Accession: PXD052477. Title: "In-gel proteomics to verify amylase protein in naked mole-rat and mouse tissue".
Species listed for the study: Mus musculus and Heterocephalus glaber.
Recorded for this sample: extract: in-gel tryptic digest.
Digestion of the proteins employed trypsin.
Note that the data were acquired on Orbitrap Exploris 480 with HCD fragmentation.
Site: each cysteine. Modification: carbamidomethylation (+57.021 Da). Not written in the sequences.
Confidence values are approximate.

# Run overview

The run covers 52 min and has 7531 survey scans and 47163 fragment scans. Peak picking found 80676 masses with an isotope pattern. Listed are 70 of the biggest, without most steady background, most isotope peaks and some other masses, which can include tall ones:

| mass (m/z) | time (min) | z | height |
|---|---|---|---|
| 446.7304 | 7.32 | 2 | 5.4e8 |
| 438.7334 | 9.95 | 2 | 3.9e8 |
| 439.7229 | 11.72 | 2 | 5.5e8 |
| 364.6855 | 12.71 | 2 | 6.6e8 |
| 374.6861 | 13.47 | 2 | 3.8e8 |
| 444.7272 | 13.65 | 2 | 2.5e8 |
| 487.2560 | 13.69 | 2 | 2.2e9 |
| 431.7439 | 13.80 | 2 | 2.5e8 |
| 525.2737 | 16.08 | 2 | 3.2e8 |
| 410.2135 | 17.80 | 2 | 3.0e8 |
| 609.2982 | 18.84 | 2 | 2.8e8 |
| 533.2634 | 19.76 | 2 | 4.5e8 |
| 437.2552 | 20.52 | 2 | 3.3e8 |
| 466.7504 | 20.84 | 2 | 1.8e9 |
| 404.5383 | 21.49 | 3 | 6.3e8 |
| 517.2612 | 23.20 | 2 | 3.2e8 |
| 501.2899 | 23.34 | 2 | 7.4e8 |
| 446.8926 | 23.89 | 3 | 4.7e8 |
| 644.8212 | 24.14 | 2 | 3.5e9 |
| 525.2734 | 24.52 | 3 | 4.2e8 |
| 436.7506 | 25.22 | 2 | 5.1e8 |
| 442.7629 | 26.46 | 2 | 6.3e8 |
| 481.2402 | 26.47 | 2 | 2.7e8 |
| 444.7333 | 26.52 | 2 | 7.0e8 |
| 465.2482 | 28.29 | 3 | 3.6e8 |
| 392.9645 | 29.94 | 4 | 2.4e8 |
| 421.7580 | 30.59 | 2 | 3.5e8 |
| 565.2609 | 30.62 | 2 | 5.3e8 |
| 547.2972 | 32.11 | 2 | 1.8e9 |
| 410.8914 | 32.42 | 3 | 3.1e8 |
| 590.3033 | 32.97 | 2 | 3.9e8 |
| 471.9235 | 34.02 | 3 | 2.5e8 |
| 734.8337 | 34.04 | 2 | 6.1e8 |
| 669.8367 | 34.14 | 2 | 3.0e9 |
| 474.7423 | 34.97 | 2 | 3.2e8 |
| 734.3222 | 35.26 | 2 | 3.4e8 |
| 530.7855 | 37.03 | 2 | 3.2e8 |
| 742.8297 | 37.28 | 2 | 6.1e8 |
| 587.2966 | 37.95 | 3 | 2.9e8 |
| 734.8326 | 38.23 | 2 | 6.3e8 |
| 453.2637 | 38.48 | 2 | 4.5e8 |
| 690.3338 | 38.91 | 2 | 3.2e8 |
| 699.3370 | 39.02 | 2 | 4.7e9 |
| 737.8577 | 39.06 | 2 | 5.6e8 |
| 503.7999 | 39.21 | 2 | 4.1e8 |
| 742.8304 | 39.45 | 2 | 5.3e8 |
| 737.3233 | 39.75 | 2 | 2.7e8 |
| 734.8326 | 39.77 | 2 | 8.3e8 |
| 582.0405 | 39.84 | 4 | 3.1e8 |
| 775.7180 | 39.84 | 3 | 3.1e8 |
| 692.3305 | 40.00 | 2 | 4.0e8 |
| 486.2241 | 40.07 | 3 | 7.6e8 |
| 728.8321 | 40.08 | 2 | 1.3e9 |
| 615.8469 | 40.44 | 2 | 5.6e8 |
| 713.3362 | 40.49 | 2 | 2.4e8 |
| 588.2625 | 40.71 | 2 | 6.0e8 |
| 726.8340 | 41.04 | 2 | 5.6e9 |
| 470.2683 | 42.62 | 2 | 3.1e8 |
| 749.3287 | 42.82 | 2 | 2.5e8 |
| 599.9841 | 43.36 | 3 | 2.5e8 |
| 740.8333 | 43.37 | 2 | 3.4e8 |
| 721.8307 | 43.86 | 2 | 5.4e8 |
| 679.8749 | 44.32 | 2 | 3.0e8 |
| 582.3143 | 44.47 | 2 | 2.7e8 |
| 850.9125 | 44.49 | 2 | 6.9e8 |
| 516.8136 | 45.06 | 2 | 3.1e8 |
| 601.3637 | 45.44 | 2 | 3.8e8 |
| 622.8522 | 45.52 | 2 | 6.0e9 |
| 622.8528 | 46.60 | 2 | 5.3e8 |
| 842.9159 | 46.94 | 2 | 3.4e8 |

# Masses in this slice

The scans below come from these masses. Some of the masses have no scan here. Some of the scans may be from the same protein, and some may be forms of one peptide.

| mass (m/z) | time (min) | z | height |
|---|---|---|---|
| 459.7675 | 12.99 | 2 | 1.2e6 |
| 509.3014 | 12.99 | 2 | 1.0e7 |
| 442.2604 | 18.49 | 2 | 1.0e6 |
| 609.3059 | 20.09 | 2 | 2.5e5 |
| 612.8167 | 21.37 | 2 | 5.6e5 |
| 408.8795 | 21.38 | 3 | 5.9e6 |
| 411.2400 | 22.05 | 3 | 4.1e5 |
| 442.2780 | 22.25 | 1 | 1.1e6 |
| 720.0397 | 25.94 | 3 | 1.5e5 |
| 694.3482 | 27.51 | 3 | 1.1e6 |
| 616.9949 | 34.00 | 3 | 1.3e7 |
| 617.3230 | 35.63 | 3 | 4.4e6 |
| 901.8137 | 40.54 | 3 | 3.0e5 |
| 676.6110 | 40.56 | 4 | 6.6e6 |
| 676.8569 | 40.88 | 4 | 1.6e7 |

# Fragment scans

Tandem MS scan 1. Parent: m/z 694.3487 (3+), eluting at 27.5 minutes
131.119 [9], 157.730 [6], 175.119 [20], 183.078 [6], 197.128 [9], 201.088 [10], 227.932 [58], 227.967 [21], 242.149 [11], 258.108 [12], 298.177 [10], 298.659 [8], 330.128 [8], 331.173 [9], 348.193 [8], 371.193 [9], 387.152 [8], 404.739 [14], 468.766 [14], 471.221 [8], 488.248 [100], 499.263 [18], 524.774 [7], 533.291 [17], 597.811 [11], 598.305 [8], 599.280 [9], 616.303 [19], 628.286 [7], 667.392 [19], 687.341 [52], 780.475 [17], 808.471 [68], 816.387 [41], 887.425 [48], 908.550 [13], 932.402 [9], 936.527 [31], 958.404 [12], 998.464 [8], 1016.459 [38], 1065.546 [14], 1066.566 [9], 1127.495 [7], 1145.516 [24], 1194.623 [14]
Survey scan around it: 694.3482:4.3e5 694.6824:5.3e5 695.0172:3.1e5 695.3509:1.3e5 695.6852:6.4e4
Candidate peptides:
- SSRPAPVLQEEAEAQPTDR 99%
Protein: NADH dehydrogenase [ubiquinone] flavoprotein 3, mitochondrial isoform X1 (Ndufv3, A0AAX6P2K5, Heterocephalus glaber)
Marked peaks:
131.119 [9] <unknown>, 157.730 [6] <unknown>, 175.119 [20] <y1>, 183.078 [6] <EA-H2O internal>, 197.128 [9] <PV internal>, 201.088 [10] <EA internal>, 227.932 [58] <unknown>, 227.967 [21] <unknown>, 242.149 [11] <LQ internal>, 258.108 [12] <QE internal>, 298.177 [10] <unknown>, 298.659 [8] <b6 2+>, 330.128 [8] <EEA internal>, 331.173 [9] <b3>, 348.193 [8] <b7 2+>, 371.193 [9] <LQE internal>, 387.152 [8] <QEE internal>, 404.739 [14] <b8 2+>, 468.766 [14] <b9 2+>, 471.221 [8] <y4-NH3>, 488.248 [100] <y4>, 499.263 [18] <b5>, 524.774 [7] <b10-NH3 2+>, 533.291 [17] <b10 2+>, 597.811 [11] <b11 2+>, 598.305 [8] <y5-H2O>, 599.280 [9] <y5-NH3>, 616.303 [19] <y5>, 628.286 [7] <y11-H2O 2+>, 667.392 [19] <unknown>, 687.341 [52] <y6>, 780.475 [17] <a8>, 808.471 [68] <b8>, 816.387 [41] <y7>, 887.425 [48] <y8>, 908.550 [13] <unknown>, 932.402 [9] <unknown>, 936.527 [31] <b9>, 958.404 [12] <unknown>, 998.464 [8] <y9-H2O>, 1016.459 [38] <y9>, 1065.546 [14] <unknown>, 1066.566 [9] <unknown>, 1127.495 [7] <y10-H2O>, 1145.516 [24] <y10>, 1194.623 [14] <b11>

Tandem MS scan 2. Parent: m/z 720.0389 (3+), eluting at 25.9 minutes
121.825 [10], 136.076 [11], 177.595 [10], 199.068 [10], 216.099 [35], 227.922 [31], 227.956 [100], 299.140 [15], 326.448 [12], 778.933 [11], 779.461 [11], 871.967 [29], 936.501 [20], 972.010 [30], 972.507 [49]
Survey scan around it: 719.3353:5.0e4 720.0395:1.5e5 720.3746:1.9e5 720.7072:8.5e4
Candidate peptides:
- SQAEGEVLEQKAKDEQLQK 60%
Protein: NADH dehydrogenase [ubiquinone] flavoprotein 3, mitochondrial isoform X1 (Ndufv3, A0AAX6P2K5, Heterocephalus glaber), if the peptide is right
Marked peaks:
121.825 [10] <unknown>, 136.076 [11] <unknown>, 177.595 [10] <unknown>, 199.068 [10] <b2-NH3>, 216.099 [35] <b2>, 227.922 [31] <unknown>, 227.956 [100] <unknown>, 299.140 [15] <unknown>, 326.448 [12] <unknown>, 778.933 [11] <y13 2+>, 779.461 [11] <unknown>, 871.967 [29] <y15 2+>, 936.501 [20] <y16 2+>, 972.010 [30] <y17 2+>, 972.507 [49] <y17 2+ isotope>

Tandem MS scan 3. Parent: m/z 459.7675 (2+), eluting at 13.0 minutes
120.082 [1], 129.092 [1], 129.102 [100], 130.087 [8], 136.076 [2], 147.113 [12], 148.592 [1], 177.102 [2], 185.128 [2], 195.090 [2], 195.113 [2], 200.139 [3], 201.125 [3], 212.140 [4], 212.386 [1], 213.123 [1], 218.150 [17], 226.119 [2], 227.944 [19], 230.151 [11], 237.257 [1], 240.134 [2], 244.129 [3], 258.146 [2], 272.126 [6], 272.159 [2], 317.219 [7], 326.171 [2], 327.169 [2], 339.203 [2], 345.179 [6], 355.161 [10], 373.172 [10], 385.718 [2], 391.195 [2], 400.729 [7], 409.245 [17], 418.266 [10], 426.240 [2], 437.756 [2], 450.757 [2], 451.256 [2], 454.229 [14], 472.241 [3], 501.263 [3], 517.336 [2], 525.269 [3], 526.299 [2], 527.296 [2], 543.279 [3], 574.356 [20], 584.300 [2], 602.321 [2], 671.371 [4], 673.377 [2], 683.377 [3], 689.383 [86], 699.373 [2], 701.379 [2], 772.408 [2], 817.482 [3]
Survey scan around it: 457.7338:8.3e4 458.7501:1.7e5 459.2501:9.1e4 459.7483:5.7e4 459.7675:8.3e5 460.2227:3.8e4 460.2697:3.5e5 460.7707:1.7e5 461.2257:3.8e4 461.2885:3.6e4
Candidate peptides:
- TKDGVTVAK 99%
Protein: 60 kDa heat shock protein, mitochondrial (Hspd1, P63038, Mus musculus)
Marked peaks:
120.082 [1] <unknown>, 129.092 [1] <unknown>, 129.102 [100] <y1-H2O>, 130.087 [8] <y1-NH3>, 136.076 [2] <unknown>, 147.113 [12] <y1>, 148.592 [1] <unknown>, 177.102 [2] <unknown>, 185.128 [2] <unknown>, 195.090 [2] <unknown>, 195.113 [2] <unknown>, 200.139 [3] <y2-H2O>, 201.125 [3] <y2-NH3>, 212.140 [4] <b2-H2O>, 212.386 [1] <unknown>, 213.123 [1] <b2-NH3>, 218.150 [17] <y2>, 226.119 [2] <unknown>, 227.944 [19] <unknown>, 230.151 [11] <b2>, 237.257 [1] <unknown>, 240.134 [2] <GVT-H2O internal>, 244.129 [3] <KD internal>, 258.146 [2] <GVT internal>, 272.126 [6] <DGV internal>, 272.159 [2] <TVA internal>, 317.219 [7] <y3>, 326.171 [2] <unknown>, 327.169 [2] <b3-H2O>, 339.203 [2] <unknown>, 345.179 [6] <b3>, 355.161 [10] <unknown>, 373.172 [10] <DGVT internal>, 385.718 [2] <unknown>, 391.195 [2] <unknown>, 400.729 [7] <y8-NH3 2+>, 409.245 [17] <y8 2+>, 418.266 [10] <y4>, 426.240 [2] <unknown>, 437.756 [2] <unknown>, 450.757 [2] <p-H2O 2+>, 451.256 [2] <p-NH3 2+>, 454.229 [14] <unknown>, 472.241 [3] <unknown>, 501.263 [3] <b5>, 517.336 [2] <y5>, 525.269 [3] <unknown>, 526.299 [2] <unknown>, 527.296 [2] <unknown>, 543.279 [3] <unknown>, 574.356 [20] <y6>, 584.300 [2] <b6-H2O>, 602.321 [2] <b6>, 671.371 [4] <y7-H2O>, 673.377 [2] <unknown>, 683.377 [3] <b7-H2O>, 689.383 [86] <y7>, 699.373 [2] <unknown>, 701.379 [2] <b7>, 772.408 [2] <b8>, 817.482 [3] <y8>

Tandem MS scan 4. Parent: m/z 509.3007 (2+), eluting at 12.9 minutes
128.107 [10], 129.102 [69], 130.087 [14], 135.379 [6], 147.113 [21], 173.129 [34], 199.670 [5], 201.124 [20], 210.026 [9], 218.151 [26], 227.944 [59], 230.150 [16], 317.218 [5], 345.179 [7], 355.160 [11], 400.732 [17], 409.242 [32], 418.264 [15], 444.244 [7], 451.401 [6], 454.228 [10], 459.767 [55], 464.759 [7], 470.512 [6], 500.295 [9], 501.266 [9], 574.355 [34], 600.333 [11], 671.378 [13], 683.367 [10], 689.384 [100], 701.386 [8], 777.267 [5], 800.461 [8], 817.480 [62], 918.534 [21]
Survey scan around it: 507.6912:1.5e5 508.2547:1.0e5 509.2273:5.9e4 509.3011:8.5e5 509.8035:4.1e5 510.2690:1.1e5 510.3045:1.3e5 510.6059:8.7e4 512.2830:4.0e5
Relative to scan 3, this peptide measures about 99.07 Da heavier. The two peak together, so the shorter may have broken off the longer in the ion source. The peaks in common include scan 3's y1, y2, y3, y4, y6, y7, y8 and y8 2+. Shifted by that mass: scan 3's b3 to 444.24 (b4 here), b5 to 600.33 (b6 here), b6 to 701.39 (b7 here), b7 to 800.46 (b8 here).
Candidate peptides:
- VTKDGVTVAK 99%
Protein: 60 kDa heat shock protein, mitochondrial (Hspd1, P63038, Mus musculus)
Marked peaks:
128.107 [10] <unknown>, 129.102 [69] <y1-H2O>, 130.087 [14] <y1-NH3>, 135.379 [6] <unknown>, 147.113 [21] <y1>, 173.129 [34] <a2>, 199.670 [5] <unknown>, 201.124 [20] <b2>, 210.026 [9] <unknown>, 218.151 [26] <y2>, 227.944 [59] <unknown>, 230.150 [16] <TK internal>, 317.218 [5] <y3>, 345.179 [7] <TKD internal>, 355.160 [11] <unknown>, 400.732 [17] <b8 2+>, 409.242 [32] <y8 2+>, 418.264 [15] <y4>, 444.244 [7] <b4>, 451.401 [6] <unknown>, 454.228 [10] <unknown>, 459.767 [55] <y9 2+>, 464.759 [7] <unknown>, 470.512 [6] <unknown>, 500.295 [9] <p-H2O 2+>, 501.266 [9] <b5>, 574.355 [34] <y6>, 600.333 [11] <b6>, 671.378 [13] <y7-H2O>, 683.367 [10] <b7-H2O>, 689.384 [100] <y7>, 701.386 [8] <b7>, 777.267 [5] <unknown>, 800.461 [8] <b8>, 817.480 [62] <y8>, 918.534 [21] <y9>

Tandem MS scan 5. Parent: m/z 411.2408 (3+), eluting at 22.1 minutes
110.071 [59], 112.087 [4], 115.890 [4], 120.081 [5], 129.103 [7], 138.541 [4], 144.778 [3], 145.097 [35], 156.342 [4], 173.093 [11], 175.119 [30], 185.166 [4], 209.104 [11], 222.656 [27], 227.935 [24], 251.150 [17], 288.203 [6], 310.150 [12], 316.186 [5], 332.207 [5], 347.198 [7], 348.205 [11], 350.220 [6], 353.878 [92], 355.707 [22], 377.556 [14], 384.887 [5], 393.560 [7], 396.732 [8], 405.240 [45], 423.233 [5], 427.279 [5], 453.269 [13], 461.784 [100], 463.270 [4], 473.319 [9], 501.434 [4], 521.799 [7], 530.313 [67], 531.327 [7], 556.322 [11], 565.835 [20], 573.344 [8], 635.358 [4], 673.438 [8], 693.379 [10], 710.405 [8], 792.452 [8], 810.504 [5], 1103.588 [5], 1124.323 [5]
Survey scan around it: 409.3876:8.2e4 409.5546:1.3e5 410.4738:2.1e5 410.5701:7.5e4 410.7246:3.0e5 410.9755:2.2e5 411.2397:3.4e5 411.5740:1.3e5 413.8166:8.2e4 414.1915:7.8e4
Candidate peptides:
- TAHLVHELRR 99%
Protein: 3-ketoacyl-CoA thiolase, mitochondrial (ACAA2, A0A0P6IXK2, Heterocephalus glaber)
Marked peaks:
110.071 [59] <imm H>, 112.087 [4] <imm R-NH3>, 115.890 [4] <unknown>, 120.081 [5] <unknown>, 129.103 [7] <unknown>, 138.541 [4] <unknown>, 144.778 [3] <unknown>, 145.097 [35] <a2>, 156.342 [4] <unknown>, 173.093 [11] <b2>, 175.119 [30] <y1>, 185.166 [4] <unknown>, 209.104 [11] <AH internal>, 222.656 [27] <y3 2+>, 227.935 [24] <unknown>, 251.150 [17] <HL internal>, 288.203 [6] <unknown>, 310.150 [12] <b3>, 316.186 [5] <unknown>, 332.207 [5] <unknown>, 347.198 [7] <y5-NH3 2+>, 348.205 [11] <unknown>, 350.220 [6] <HLV internal>, 353.878 [92] <y8 3+>, 355.707 [22] <y5 2+>, 377.556 [14] <y9 3+>, 384.887 [5] <unknown>, 393.560 [7] <unknown>, 396.732 [8] <y6-NH3 2+>, 405.240 [45] <y6 2+>, 423.233 [5] <b4>, 427.279 [5] <y3-NH3>, 453.269 [13] <y7-NH3 2+>, 461.784 [100] <y7 2+>, 463.270 [4] <unknown>, 473.319 [9] <unknown>, 501.434 [4] <unknown>, 521.799 [7] <y8-NH3 2+>, 530.313 [67] <y8 2+>, 531.327 [7] <unknown>, 556.322 [11] <y4-NH3>, 565.835 [20] <y9 2+>, 573.344 [8] <y4>, 635.358 [4] <unknown>, 673.438 [8] <unknown>, 693.379 [10] <y5-NH3>, 710.405 [8] <y5>, 792.452 [8] <y6-NH3>, 810.504 [5] <unknown>, 1103.588 [5] <unknown>, 1124.323 [5] <unknown>

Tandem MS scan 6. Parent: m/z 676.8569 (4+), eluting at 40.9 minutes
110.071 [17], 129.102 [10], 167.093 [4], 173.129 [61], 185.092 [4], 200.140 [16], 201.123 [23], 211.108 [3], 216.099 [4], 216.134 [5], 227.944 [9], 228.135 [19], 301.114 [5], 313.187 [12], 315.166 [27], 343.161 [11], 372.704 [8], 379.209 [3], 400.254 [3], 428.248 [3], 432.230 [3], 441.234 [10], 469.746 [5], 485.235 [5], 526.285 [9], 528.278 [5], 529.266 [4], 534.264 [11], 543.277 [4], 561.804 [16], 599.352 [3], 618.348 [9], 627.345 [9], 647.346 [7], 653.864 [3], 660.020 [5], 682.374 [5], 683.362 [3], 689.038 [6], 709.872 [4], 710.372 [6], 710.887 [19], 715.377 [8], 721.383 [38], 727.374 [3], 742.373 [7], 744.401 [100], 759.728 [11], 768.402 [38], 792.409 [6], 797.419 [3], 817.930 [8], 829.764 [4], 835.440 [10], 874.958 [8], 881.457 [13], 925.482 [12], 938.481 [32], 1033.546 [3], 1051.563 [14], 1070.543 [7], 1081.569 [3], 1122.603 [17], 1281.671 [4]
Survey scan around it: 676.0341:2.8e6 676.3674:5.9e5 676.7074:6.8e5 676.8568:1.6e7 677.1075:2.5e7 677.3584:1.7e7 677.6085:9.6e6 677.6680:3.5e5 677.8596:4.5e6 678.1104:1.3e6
Candidate peptides:
- SLNLDPSKTNVN[Deamidated]GGAIALGHPLGGSGTR 99%
Protein: 3-ketoacyl-CoA thiolase, mitochondrial (ACAA2, A0A0P6IXK2, Heterocephalus glaber)
Marked peaks:
110.071 [17] <imm H>, 129.102 [10] <unknown>, 167.093 [4] <unknown>, 173.129 [61] <a2>, 185.092 [4] <PS internal>, 200.140 [16] <LN-CO internal>, 201.123 [23] <b2>, 211.108 [3] <unknown>, 216.099 [4] <TN internal>, 216.134 [5] <SK internal>, 227.944 [9] <unknown>, 228.135 [19] <LN internal>, 301.114 [5] <N[Deamidated]GGA internal>, 313.187 [12] <PSK internal>, 315.166 [27] <b3>, 343.161 [11] <NLD internal>, 372.704 [8] <y8 2+>, 379.209 [3] <ALGH internal>, 400.254 [3] <a4>, 428.248 [3] <b4>, 432.230 [3] <y9-H2O 2+>, 441.234 [10] <y9 2+>, 469.746 [5] <y10 2+>, 485.235 [5] <unknown>, 526.285 [9] <y11 2+>, 528.278 [5] <PSKTN internal>, 529.266 [4] <unknown>, 534.264 [11] <y6>, 543.277 [4] <b5>, 561.804 [16] <y12 2+>, 599.352 [3] <unknown>, 618.348 [9] <y13 2+>, 627.345 [9] <PSKTNV internal>, 647.346 [7] <y7>, 653.864 [3] <y14 2+>, 660.020 [5] <y21 3+>, 682.374 [5] <y15 2+>, 683.362 [3] <unknown>, 689.038 [6] <y22 3+>, 709.872 [4] <unknown>, 710.372 [6] <unknown>, 710.887 [19] <y16 2+>, 715.377 [8] <unknown>, 721.383 [38] <y23 3+>, 727.374 [3] <unknown>, 742.373 [7] <unknown>, 744.401 [100] <y8>, 759.728 [11] <y24 3+>, 768.402 [38] <y17 2+>, 792.409 [6] <unknown>, 797.419 [3] <y25 3+>, 817.930 [8] <y18 2+>, 829.764 [4] <unknown>, 835.440 [10] <y26 3+>, 874.958 [8] <y19 2+>, 881.457 [13] <y9>, 925.482 [12] <y20 2+>, 938.481 [32] <y10>, 1033.546 [3] <y11-H2O>, 1051.563 [14] <y11>, 1070.543 [7] <b10>, 1081.569 [3] <y23 2+>, 1122.603 [17] <y12>, 1281.671 [4] <unknown>

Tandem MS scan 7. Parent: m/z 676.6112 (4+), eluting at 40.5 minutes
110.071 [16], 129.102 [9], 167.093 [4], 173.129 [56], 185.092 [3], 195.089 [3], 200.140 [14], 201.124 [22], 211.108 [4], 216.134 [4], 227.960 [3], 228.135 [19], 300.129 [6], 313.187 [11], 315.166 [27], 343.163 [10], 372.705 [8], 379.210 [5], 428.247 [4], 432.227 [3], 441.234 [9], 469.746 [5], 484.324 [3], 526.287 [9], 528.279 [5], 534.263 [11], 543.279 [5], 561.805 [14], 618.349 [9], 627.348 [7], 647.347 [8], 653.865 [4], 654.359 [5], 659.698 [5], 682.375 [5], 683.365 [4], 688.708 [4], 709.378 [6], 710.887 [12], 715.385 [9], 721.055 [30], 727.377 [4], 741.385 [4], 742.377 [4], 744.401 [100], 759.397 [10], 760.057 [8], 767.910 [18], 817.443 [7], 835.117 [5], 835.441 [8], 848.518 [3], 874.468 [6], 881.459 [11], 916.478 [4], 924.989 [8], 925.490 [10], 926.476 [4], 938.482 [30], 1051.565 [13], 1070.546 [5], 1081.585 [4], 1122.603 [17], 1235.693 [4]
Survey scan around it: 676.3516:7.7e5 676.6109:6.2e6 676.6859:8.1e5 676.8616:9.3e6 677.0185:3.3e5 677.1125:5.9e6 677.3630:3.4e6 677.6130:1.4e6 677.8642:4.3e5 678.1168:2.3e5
Relative to scan 6, the neutral mass is about 0.98 Da lighter. Recurring here: that scan's y11, y11 2+, y12, y12 2+, y13 2+, y14 2+, y15 2+ and y16 2+. Moved by the same mass, divided by the ion's charge: scan 6's y17 2+ to 767.91, y18 2+ to 817.44, y19 2+ to 874.47, y20 2+ to 924.99, y21 3+ to 659.70.
Candidate peptides:
- SLNLDPSKTNVNGGAIALGHPLGGSGTR 99%
Protein: 3-ketoacyl-CoA thiolase, mitochondrial (ACAA2, A0A0P6IXK2, Heterocephalus glaber)
Marked peaks:
110.071 [16] <imm H>, 129.102 [9] <unknown>, 167.093 [4] <GH-CO internal>, 173.129 [56] <a2>, 185.092 [3] <PS internal>, 195.089 [3] <GH internal>, 200.140 [14] <LN-CO internal>, 201.124 [22] <b2>, 211.108 [4] <unknown>, 216.134 [4] <SK internal>, 227.960 [3] <unknown>, 228.135 [19] <LN internal>, 300.129 [6] <NGGA internal>, 313.187 [11] <PSK internal>, 315.166 [27] <b3>, 343.163 [10] <NLD internal>, 372.705 [8] <y8 2+>, 379.210 [5] <ALGH internal>, 428.247 [4] <b4>, 432.227 [3] <y9-H2O 2+>, 441.234 [9] <y9 2+>, 469.746 [5] <y10 2+>, 484.324 [3] <unknown>, 526.287 [9] <y11 2+>, 528.279 [5] <PSKTN internal>, 534.263 [11] <y6>, 543.279 [5] <b5>, 561.805 [14] <y12 2+>, 618.349 [9] <y13 2+>, 627.348 [7] <PSKTNV internal>, 647.347 [8] <y7>, 653.865 [4] <y14 2+>, 654.359 [5] <unknown>, 659.698 [5] <y21 3+>, 682.375 [5] <y15 2+>, 683.365 [4] <unknown>, 688.708 [4] <y22 3+>, 709.378 [6] <unknown>, 710.887 [12] <y16 2+>, 715.385 [9] <unknown>, 721.055 [30] <y23 3+>, 727.377 [4] <unknown>, 741.385 [4] <unknown>, 742.377 [4] <unknown>, 744.401 [100] <y8>, 759.397 [10] <y24 3+>, 760.057 [8] <unknown>, 767.910 [18] <y17 2+>, 817.443 [7] <y18 2+>, 835.117 [5] <unknown>, 835.441 [8] <unknown>, 848.518 [3] <unknown>, 874.468 [6] <y19 2+>, 881.459 [11] <y9>, 916.478 [4] <y20-NH3 2+>, 924.989 [8] <y20 2+>, 925.490 [10] <y20 2+ isotope>, 926.476 [4] <unknown>, 938.482 [30] <y10>, 1051.565 [13] <y11>, 1070.546 [5] <b10>, 1081.585 [4] <unknown>, 1122.603 [17] <y12>, 1235.693 [4] <y13>

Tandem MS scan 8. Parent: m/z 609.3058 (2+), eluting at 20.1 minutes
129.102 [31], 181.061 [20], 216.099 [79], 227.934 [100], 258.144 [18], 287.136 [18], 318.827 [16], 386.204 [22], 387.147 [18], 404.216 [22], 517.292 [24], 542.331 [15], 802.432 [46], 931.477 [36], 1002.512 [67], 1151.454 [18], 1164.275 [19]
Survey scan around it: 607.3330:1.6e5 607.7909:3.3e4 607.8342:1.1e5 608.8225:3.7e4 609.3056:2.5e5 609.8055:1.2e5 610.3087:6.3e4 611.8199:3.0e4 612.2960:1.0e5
Candidate peptides:
- SQAEGEVLEQK 99%
Protein: NADH dehydrogenase [ubiquinone] flavoprotein 3, mitochondrial isoform X1 (Ndufv3, A0AAX6P2K5, Heterocephalus glaber)
Marked peaks:
129.102 [31] <y1-H2O>, 181.061 [20] <unknown>, 216.099 [79] <b2>, 227.934 [100] <unknown>, 258.144 [18] <y2-NH3>, 287.136 [18] <b3>, 318.827 [16] <unknown>, 386.204 [22] <y3-H2O>, 387.147 [18] <unknown>, 404.216 [22] <y3>, 517.292 [24] <unknown>, 542.331 [15] <unknown>, 802.432 [46] <y7>, 931.477 [36] <y8>, 1002.512 [67] <y9>, 1151.454 [18] <unknown>, 1164.275 [19] <unknown>

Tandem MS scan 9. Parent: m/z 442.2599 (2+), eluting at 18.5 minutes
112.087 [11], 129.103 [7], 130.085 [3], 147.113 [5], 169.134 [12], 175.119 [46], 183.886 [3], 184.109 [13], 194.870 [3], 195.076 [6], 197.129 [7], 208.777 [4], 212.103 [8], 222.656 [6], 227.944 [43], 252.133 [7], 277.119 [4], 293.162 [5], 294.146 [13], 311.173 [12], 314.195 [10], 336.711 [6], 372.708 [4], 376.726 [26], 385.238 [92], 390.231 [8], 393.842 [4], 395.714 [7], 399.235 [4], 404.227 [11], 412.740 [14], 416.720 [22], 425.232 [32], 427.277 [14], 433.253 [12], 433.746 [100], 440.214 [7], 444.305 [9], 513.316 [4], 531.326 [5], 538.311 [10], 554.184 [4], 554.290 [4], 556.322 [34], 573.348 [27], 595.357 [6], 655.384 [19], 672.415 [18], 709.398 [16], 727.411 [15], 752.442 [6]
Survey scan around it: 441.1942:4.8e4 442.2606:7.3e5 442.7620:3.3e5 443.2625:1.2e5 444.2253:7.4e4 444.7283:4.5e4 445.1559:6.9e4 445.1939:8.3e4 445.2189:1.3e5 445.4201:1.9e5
Candidate peptides:
- NPVEIRR 75%
Protein: 60 kDa heat shock protein, mitochondrial (Hspd1, P63038, Mus musculus), if the peptide is right
Marked peaks:
112.087 [11] <imm R-NH3>, 129.103 [7] <unknown>, 130.085 [3] <unknown>, 147.113 [5] <unknown>, 169.134 [12] <PV-CO internal>, 175.119 [46] <y1>, 183.886 [3] <unknown>, 184.109 [13] <a2>, 194.870 [3] <unknown>, 195.076 [6] <b2-NH3>, 197.129 [7] <PV internal>, 208.777 [4] <unknown>, 212.103 [8] <b2>, 222.656 [6] <unknown>, 227.944 [43] <unknown>, 252.133 [7] <unknown>, 277.119 [4] <unknown>, 293.162 [5] <b3-H2O>, 294.146 [13] <b3-NH3>, 311.173 [12] <b3>, 314.195 [10] <y2-NH3>, 336.711 [6] <y5 2+>, 372.708 [4] <unknown>, 376.726 [26] <y6-NH3 2+>, 385.238 [92] <y6 2+>, 390.231 [8] <unknown>, 393.842 [4] <unknown>, 395.714 [7] <unknown>, 399.235 [4] <EIR internal>, 404.227 [11] <unknown>, 412.740 [14] <unknown>, 416.720 [22] <unknown>, 425.232 [32] <unknown>, 427.277 [14] <y3-NH3>, 433.253 [12] <p-H2O 2+>, 433.746 [100] <p-NH3 2+>, 440.214 [7] <b4>, 444.305 [9] <y3>, 513.316 [4] <unknown>, 531.326 [5] <unknown>, 538.311 [10] <unknown>, 554.184 [4] <unknown>, 554.290 [4] <unknown>, 556.322 [34] <y4-NH3>, 573.348 [27] <y4>, 595.357 [6] <PVEIR internal>, 655.384 [19] <y5-NH3>, 672.415 [18] <y5>, 709.398 [16] <b6>, 727.411 [15] <unknown>, 752.442 [6] <y6-NH3>

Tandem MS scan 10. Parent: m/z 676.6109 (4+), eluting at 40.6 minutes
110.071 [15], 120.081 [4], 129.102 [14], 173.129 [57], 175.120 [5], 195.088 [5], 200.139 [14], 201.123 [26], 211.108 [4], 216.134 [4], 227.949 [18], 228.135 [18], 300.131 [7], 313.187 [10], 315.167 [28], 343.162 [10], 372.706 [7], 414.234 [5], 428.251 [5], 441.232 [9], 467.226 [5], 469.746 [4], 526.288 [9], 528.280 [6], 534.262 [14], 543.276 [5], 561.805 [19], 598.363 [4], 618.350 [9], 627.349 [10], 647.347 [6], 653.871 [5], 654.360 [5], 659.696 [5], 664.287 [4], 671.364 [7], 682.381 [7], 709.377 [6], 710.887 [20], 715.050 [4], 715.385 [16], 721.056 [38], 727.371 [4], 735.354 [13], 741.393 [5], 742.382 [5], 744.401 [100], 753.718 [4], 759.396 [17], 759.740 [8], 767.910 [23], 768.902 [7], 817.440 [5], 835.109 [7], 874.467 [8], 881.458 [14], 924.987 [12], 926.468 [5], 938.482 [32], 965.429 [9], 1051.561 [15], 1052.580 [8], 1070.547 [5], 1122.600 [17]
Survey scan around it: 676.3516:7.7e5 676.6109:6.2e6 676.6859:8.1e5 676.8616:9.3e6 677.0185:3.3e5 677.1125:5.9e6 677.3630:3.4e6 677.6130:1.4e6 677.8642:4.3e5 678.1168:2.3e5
The same precursor as scan 7 and at about the same time. Recurring here: scan 7's y16 2+, y17 2+, y18 2+, y19 2+, y20 2+, y21 3+, y23 3+ and y24 3+.
Candidate peptides:
- SLNLDPSKTNVNGGAIALGHPLGGSGTR 99%
Protein: 3-ketoacyl-CoA thiolase, mitochondrial (ACAA2, A0A0P6IXK2, Heterocephalus glaber)
Marked peaks:
110.071 [15] <imm H>, 120.081 [4] <unknown>, 129.102 [14] <unknown>, 173.129 [57] <a2>, 175.120 [5] <y1>, 195.088 [5] <GH internal>, 200.139 [14] <LN-CO internal>, 201.123 [26] <b2>, 211.108 [4] <unknown>, 216.134 [4] <SK internal>, 227.949 [18] <unknown>, 228.135 [18] <LN internal>, 300.131 [7] <NGGA internal>, 313.187 [10] <PSK internal>, 315.167 [28] <b3>, 343.162 [10] <NLD internal>, 372.706 [7] <y8 2+>, 414.234 [5] <PSKT internal>, 428.251 [5] <b4>, 441.232 [9] <y9 2+>, 467.226 [5] <unknown>, 469.746 [4] <y10 2+>, 526.288 [9] <y11 2+>, 528.280 [6] <PSKTN internal>, 534.262 [14] <y6>, 543.276 [5] <b5>, 561.805 [19] <y12 2+>, 598.363 [4] <unknown>, 618.350 [9] <y13 2+>, 627.349 [10] <PSKTNV internal>, 647.347 [6] <y7>, 653.871 [5] <y14 2+>, 654.360 [5] <unknown>, 659.696 [5] <y21 3+>, 664.287 [4] <unknown>, 671.364 [7] <unknown>, 682.381 [7] <y15 2+>, 709.377 [6] <unknown>, 710.887 [20] <y16 2+>, 715.050 [4] <unknown>, 715.385 [16] <unknown>, 721.056 [38] <y23 3+>, 727.371 [4] <b7>, 735.354 [13] <unknown>, 741.393 [5] <unknown>, 742.382 [5] <unknown>, 744.401 [100] <y8>, 753.718 [4] <unknown>, 759.396 [17] <y24 3+>, 759.740 [8] <unknown>, 767.910 [23] <y17 2+>, 768.902 [7] <unknown>, 817.440 [5] <y18 2+>, 835.109 [7] <y26 3+>, 874.467 [8] <y19 2+>, 881.458 [14] <y9>, 924.987 [12] <y20 2+>, 926.468 [5] <unknown>, 938.482 [32] <y10>, 965.429 [9] <unknown>, 1051.561 [15] <y11>, 1052.580 [8] <unknown>, 1070.547 [5] <b10>, 1122.600 [17] <y12>

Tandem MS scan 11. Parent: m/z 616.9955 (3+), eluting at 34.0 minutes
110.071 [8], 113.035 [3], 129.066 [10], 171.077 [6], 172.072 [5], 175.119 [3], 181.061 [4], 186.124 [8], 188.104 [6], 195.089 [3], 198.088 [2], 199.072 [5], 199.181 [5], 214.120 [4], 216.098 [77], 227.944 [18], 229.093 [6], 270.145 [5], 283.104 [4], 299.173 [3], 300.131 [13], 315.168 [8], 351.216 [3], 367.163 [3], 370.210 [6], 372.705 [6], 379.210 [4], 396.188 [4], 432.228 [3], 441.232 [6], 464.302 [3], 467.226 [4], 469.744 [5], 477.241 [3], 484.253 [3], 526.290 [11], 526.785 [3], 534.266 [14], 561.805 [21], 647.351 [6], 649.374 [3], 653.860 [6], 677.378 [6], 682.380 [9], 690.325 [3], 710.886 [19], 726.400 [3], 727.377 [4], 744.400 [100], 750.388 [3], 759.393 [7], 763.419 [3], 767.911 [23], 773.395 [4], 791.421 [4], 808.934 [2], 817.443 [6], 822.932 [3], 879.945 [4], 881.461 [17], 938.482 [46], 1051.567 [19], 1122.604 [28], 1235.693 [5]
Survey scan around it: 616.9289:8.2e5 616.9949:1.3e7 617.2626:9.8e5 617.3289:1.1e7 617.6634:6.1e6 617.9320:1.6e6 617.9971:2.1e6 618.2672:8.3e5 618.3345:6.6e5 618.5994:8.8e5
Relative to scan 10, this peptide measures about 854.45 Da lighter. Shared peaks include that scan's y11 2+, y12, y12 2+, y14 2+, y15 2+, y16 2+, y17 2+ and y18 2+. Moved by the same mass: that scan's b10 to 216.10 (b2 here).
Candidate peptides:
- TNVNGGAIALGHPLGGSGTR 99%
Protein: 3-ketoacyl-CoA thiolase, mitochondrial (ACAA2, A0A0P6IXK2, Heterocephalus glaber)
Marked peaks:
110.071 [8] <imm H>, 113.035 [3] <unknown>, 129.066 [10] <GA internal>, 171.077 [6] <unknown>, 172.072 [5] <NG internal>, 175.119 [3] <y1>, 181.061 [4] <unknown>, 186.124 [8] <NV-CO internal>, 188.104 [6] <a2>, 195.089 [3] <GH internal>, 198.088 [2] <b2-H2O>, 199.072 [5] <b2-NH3>, 199.181 [5] <unknown>, 214.120 [4] <NV internal>, 216.098 [77] <b2>, 227.944 [18] <unknown>, 229.093 [6] <NGG internal>, 270.145 [5] <unknown>, 283.104 [4] <unknown>, 299.173 [3] <GGAI internal>, 300.131 [13] <NGGA internal>, 315.168 [8] <b3>, 351.216 [3] <unknown>, 367.163 [3] <unknown>, 370.210 [6] <unknown>, 372.705 [6] <y8 2+>, 379.210 [4] <ALGH internal>, 396.188 [4] <unknown>, 432.228 [3] <y9-H2O 2+>, 441.232 [6] <y9 2+>, 464.302 [3] <unknown>, 467.226 [4] <unknown>, 469.744 [5] <y10 2+>, 477.241 [3] <y5>, 484.253 [3] <unknown>, 526.290 [11] <y11 2+>, 526.785 [3] <unknown>, 534.266 [14] <y6>, 561.805 [21] <y12 2+>, 647.351 [6] <y7>, 649.374 [3] <unknown>, 653.860 [6] <y14 2+>, 677.378 [6] <unknown>, 682.380 [9] <y15 2+>, 690.325 [3] <unknown>, 710.886 [19] <y16 2+>, 726.400 [3] <y8-H2O>, 727.377 [4] <b8>, 744.400 [100] <y8>, 750.388 [3] <b17-NH3 2+>, 759.393 [7] <y17-NH3 2+>, 763.419 [3] <unknown>, 767.911 [23] <y17 2+>, 773.395 [4] <unknown>, 791.421 [4] <unknown>, 808.934 [2] <y18-NH3 2+>, 817.443 [6] <y18 2+>, 822.932 [3] <unknown>, 879.945 [4] <unknown>, 881.461 [17] <y9>, 938.482 [46] <y10>, 1051.567 [19] <y11>, 1122.604 [28] <y12>, 1235.693 [5] <y13>

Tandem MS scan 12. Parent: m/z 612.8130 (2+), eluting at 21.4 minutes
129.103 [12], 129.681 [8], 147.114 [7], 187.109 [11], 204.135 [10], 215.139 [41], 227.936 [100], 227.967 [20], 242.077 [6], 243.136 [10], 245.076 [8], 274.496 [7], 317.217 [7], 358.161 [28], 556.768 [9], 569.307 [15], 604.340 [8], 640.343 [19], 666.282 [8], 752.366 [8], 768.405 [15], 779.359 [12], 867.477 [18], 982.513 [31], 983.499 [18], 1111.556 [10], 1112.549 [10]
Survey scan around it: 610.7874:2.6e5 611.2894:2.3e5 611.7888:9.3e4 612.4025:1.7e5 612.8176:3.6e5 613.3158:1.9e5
Candidate peptides:
- LEDVQAHDLGK 99%
Protein: 60 kDa heat shock protein, mitochondrial (Hspd1, P63038, Mus musculus)
Marked peaks:
129.103 [12] <y1-H2O>, 129.681 [8] <unknown>, 147.114 [7] <y1>, 187.109 [11] <y2-NH3>, 204.135 [10] <y2>, 215.139 [41] <a2>, 227.936 [100] <unknown>, 227.967 [20] <unknown>, 242.077 [6] <unknown>, 243.136 [10] <b2>, 245.076 [8] <ED internal>, 274.496 [7] <unknown>, 317.217 [7] <y3>, 358.161 [28] <b3>, 556.768 [9] <unknown>, 569.307 [15] <y5>, 604.340 [8] <unknown>, 640.343 [19] <y6>, 666.282 [8] <unknown>, 752.366 [8] <unknown>, 768.405 [15] <y7>, 779.359 [12] <unknown>, 867.477 [18] <y8>, 982.513 [31] <y9>, 983.499 [18] <unknown>, 1111.556 [10] <y10>, 1112.549 [10] <unknown>

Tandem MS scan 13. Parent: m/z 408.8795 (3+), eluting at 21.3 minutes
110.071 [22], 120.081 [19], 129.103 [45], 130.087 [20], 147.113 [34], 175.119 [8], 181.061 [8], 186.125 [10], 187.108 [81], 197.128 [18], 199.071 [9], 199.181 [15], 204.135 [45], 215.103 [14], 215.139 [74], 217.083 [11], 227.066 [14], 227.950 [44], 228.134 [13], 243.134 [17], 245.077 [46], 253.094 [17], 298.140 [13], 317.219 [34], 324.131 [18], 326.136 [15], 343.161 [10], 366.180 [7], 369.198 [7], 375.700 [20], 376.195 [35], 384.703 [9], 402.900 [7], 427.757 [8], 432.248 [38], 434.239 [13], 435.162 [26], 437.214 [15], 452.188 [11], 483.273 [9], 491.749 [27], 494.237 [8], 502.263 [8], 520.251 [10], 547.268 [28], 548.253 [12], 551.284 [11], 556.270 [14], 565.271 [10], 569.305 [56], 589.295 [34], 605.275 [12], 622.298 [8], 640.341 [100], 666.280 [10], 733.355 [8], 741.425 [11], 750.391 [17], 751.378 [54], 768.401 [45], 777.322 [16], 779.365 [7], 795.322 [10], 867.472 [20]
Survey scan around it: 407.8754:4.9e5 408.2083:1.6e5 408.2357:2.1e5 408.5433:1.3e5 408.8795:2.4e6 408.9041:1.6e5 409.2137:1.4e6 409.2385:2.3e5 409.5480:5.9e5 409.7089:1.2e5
Same neutral mass as scan 12, at another charge and at about the same time. Shared peaks include that scan's b2, y1, y2, y3, y5, y6, y7 and y8.
Candidate peptides:
- LEDVQAHDLGK 99%
Protein: 60 kDa heat shock protein, mitochondrial (Hspd1, P63038, Mus musculus)
Marked peaks:
110.071 [22] <imm H>, 120.081 [19] <unknown>, 129.103 [45] <y1-H2O>, 130.087 [20] <y1-NH3>, 147.113 [34] <y1>, 175.119 [8] <unknown>, 181.061 [8] <unknown>, 186.125 [10] <y2-H2O>, 187.108 [81] <y2-NH3>, 197.128 [18] <unknown>, 199.071 [9] <unknown>, 199.181 [15] <unknown>, 204.135 [45] <y2>, 215.103 [14] <DV internal>, 215.139 [74] <a2>, 217.083 [11] <ED-CO internal>, 227.066 [14] <ED-H2O internal>, 227.950 [44] <unknown>, 228.134 [13] <VQ internal>, 243.134 [17] <b2>, 245.077 [46] <ED internal>, 253.094 [17] <HD internal>, 298.140 [13] <unknown>, 317.219 [34] <y3>, 324.131 [18] <AHD internal>, 326.136 [15] <unknown>, 343.161 [10] <DVQ internal>, 366.180 [7] <HDL internal>, 369.198 [7] <unknown>, 375.700 [20] <y7-H2O 2+>, 376.195 [35] <y7-NH3 2+>, 384.703 [9] <y7 2+>, 402.900 [7] <unknown>, 427.757 [8] <unknown>, 432.248 [38] <y4>, 434.239 [13] <y8 2+>, 435.162 [26] <unknown>, 437.214 [15] <AHDL internal>, 452.188 [11] <QAHD internal>, 483.273 [9] <unknown>, 491.749 [27] <y9 2+>, 494.237 [8] <unknown>, 502.263 [8] <unknown>, 520.251 [10] <unknown>, 547.268 [28] <y10-H2O 2+>, 548.253 [12] <unknown>, 551.284 [11] <unknown>, 556.270 [14] <y10 2+>, 565.271 [10] <unknown>, 569.305 [56] <y5>, 589.295 [34] <unknown>, 605.275 [12] <unknown>, 622.298 [8] <unknown>, 640.341 [100] <y6>, 666.280 [10] <unknown>, 733.355 [8] <unknown>, 741.425 [11] <unknown>, 750.391 [17] <y7-H2O>, 751.378 [54] <y7-NH3>, 768.401 [45] <y7>, 777.322 [16] <unknown>, 779.365 [7] <unknown>, 795.322 [10] <unknown>, 867.472 [20] <y8>

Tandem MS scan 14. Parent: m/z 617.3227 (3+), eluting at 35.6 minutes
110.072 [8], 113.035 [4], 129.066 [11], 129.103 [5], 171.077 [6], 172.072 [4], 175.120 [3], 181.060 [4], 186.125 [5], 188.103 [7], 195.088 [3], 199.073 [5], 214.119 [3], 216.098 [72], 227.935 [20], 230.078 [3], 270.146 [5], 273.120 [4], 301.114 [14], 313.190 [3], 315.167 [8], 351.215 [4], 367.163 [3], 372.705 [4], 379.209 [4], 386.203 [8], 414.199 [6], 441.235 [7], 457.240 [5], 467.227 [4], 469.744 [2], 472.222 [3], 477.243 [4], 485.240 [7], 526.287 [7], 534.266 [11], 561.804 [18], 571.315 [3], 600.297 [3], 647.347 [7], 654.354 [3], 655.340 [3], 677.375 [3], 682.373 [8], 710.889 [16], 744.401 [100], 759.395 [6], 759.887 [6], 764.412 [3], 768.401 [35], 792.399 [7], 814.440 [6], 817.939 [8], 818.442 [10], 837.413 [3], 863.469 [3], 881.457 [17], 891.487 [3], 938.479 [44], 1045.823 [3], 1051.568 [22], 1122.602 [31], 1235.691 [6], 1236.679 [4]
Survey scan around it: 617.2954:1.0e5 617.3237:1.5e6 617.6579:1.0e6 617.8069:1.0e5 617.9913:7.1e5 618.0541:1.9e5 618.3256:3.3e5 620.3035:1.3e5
Compared with scan 11, the neutral mass is about 0.98 Da heavier. Recurring here: scan 11's y10 2+, y11, y11 2+, y12, y12 2+, y13, y15 2+ and y16 2+. Moved by the same mass, divided by the ion's charge: scan 11's y17 2+ to 768.40, y18 2+ to 817.94.
Candidate peptides:
- TNVN[Deamidated]GGAIALGHPLGGSGTR 99%
Protein: 3-ketoacyl-CoA thiolase, mitochondrial (ACAA2, A0A0P6IXK2, Heterocephalus glaber)
Marked peaks:
110.072 [8] <imm H>, 113.035 [4] <unknown>, 129.066 [11] <GA internal>, 129.103 [5] <unknown>, 171.077 [6] <unknown>, 172.072 [4] <unknown>, 175.120 [3] <y1>, 181.060 [4] <unknown>, 186.125 [5] <NV-CO internal>, 188.103 [7] <a2>, 195.088 [3] <GH internal>, 199.073 [5] <b2-NH3>, 214.119 [3] <NV internal>, 216.098 [72] <b2>, 227.935 [20] <unknown>, 230.078 [3] <N[Deamidated]GG internal>, 270.146 [5] <unknown>, 273.120 [4] <unknown>, 301.114 [14] <N[Deamidated]GGA internal>, 313.190 [3] <GAIA internal>, 315.167 [8] <b3>, 351.215 [4] <unknown>, 367.163 [3] <unknown>, 372.705 [4] <y8 2+>, 379.209 [4] <ALGH internal>, 386.203 [8] <unknown>, 414.199 [6] <unknown>, 441.235 [7] <y9 2+>, 457.240 [5] <unknown>, 467.227 [4] <unknown>, 469.744 [2] <y10 2+>, 472.222 [3] <unknown>, 477.243 [4] <y5>, 485.240 [7] <unknown>, 526.287 [7] <y11 2+>, 534.266 [11] <y6>, 561.804 [18] <y12 2+>, 571.315 [3] <unknown>, 600.297 [3] <unknown>, 647.347 [7] <y7>, 654.354 [3] <unknown>, 655.340 [3] <unknown>, 677.375 [3] <unknown>, 682.373 [8] <y15 2+>, 710.889 [16] <y16 2+>, 744.401 [100] <y8>, 759.395 [6] <b17 2+>, 759.887 [6] <y17-NH3 2+>, 764.412 [3] <unknown>, 768.401 [35] <y17 2+>, 792.399 [7] <unknown>, 814.440 [6] <unknown>, 817.939 [8] <y18 2+>, 818.442 [10] <y18 2+ isotope>, 837.413 [3] <unknown>, 863.469 [3] <unknown>, 881.457 [17] <y9>, 891.487 [3] <unknown>, 938.479 [44] <y10>, 1045.823 [3] <unknown>, 1051.568 [22] <y11>, 1122.602 [31] <y12>, 1235.691 [6] <y13>, 1236.679 [4] <unknown>

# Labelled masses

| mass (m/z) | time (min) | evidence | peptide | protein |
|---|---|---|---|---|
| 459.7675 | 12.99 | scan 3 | TKDGVTVAK | Hspd1 |
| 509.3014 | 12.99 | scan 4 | VTKDGVTVAK | Hspd1 |
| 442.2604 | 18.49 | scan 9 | NPVEIRR (uncertain) | Hspd1, if the peptide is right |
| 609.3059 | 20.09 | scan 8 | SQAEGEVLEQK | Ndufv3 |
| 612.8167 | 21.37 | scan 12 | LEDVQAHDLGK | Hspd1 |
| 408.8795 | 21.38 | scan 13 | LEDVQAHDLGK | Hspd1 |
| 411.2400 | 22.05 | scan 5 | TAHLVHELRR | ACAA2 |
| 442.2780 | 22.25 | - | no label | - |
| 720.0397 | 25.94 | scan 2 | SQAEGEVLEQKAKDEQLQK (uncertain) | Ndufv3, if the peptide is right |
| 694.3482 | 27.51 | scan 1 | SSRPAPVLQEEAEAQPTDR | Ndufv3 |
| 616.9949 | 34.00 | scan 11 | TNVNGGAIALGHPLGGSGTR | ACAA2 |
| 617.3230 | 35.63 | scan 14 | TNVN[Deamidated]GGAIALGHPLGGSGTR | ACAA2 |
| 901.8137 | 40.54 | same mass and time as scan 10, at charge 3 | SLNLDPSKTNVNGGAIALGHPLGGSGTR | ACAA2 |
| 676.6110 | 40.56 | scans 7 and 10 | SLNLDPSKTNVNGGAIALGHPLGGSGTR | ACAA2 |
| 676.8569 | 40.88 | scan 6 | SLNLDPSKTNVN[Deamidated]GGAIALGHPLGGSGTR | ACAA2 |

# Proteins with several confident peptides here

- Scans 1 and 8: 2 peptides of NADH dehydrogenase [ubiquinone] flavoprotein 3, mitochondrial isoform X1 (Ndufv3, A0AAX6P2K5, Heterocephalus glaber). These scans cover residues 256-266 and 366-384 of its 455 residues. Scan 2 may belong here too.
- Scans 3, 4, 12 and 13: 3 peptides of 60 kDa heat shock protein, mitochondrial (Hspd1, P63038, Mus musculus). These scans cover residues 73-82 and 334-344 of its 573 residues. Scan 9 may belong here too.
- Scans 5, 6, 7, 10, 11 and 14: 3 peptides of 3-ketoacyl-CoA thiolase, mitochondrial (ACAA2, A0A0P6IXK2, Heterocephalus glaber). These scans cover residues 333-360 and 362-371 of its 397 residues.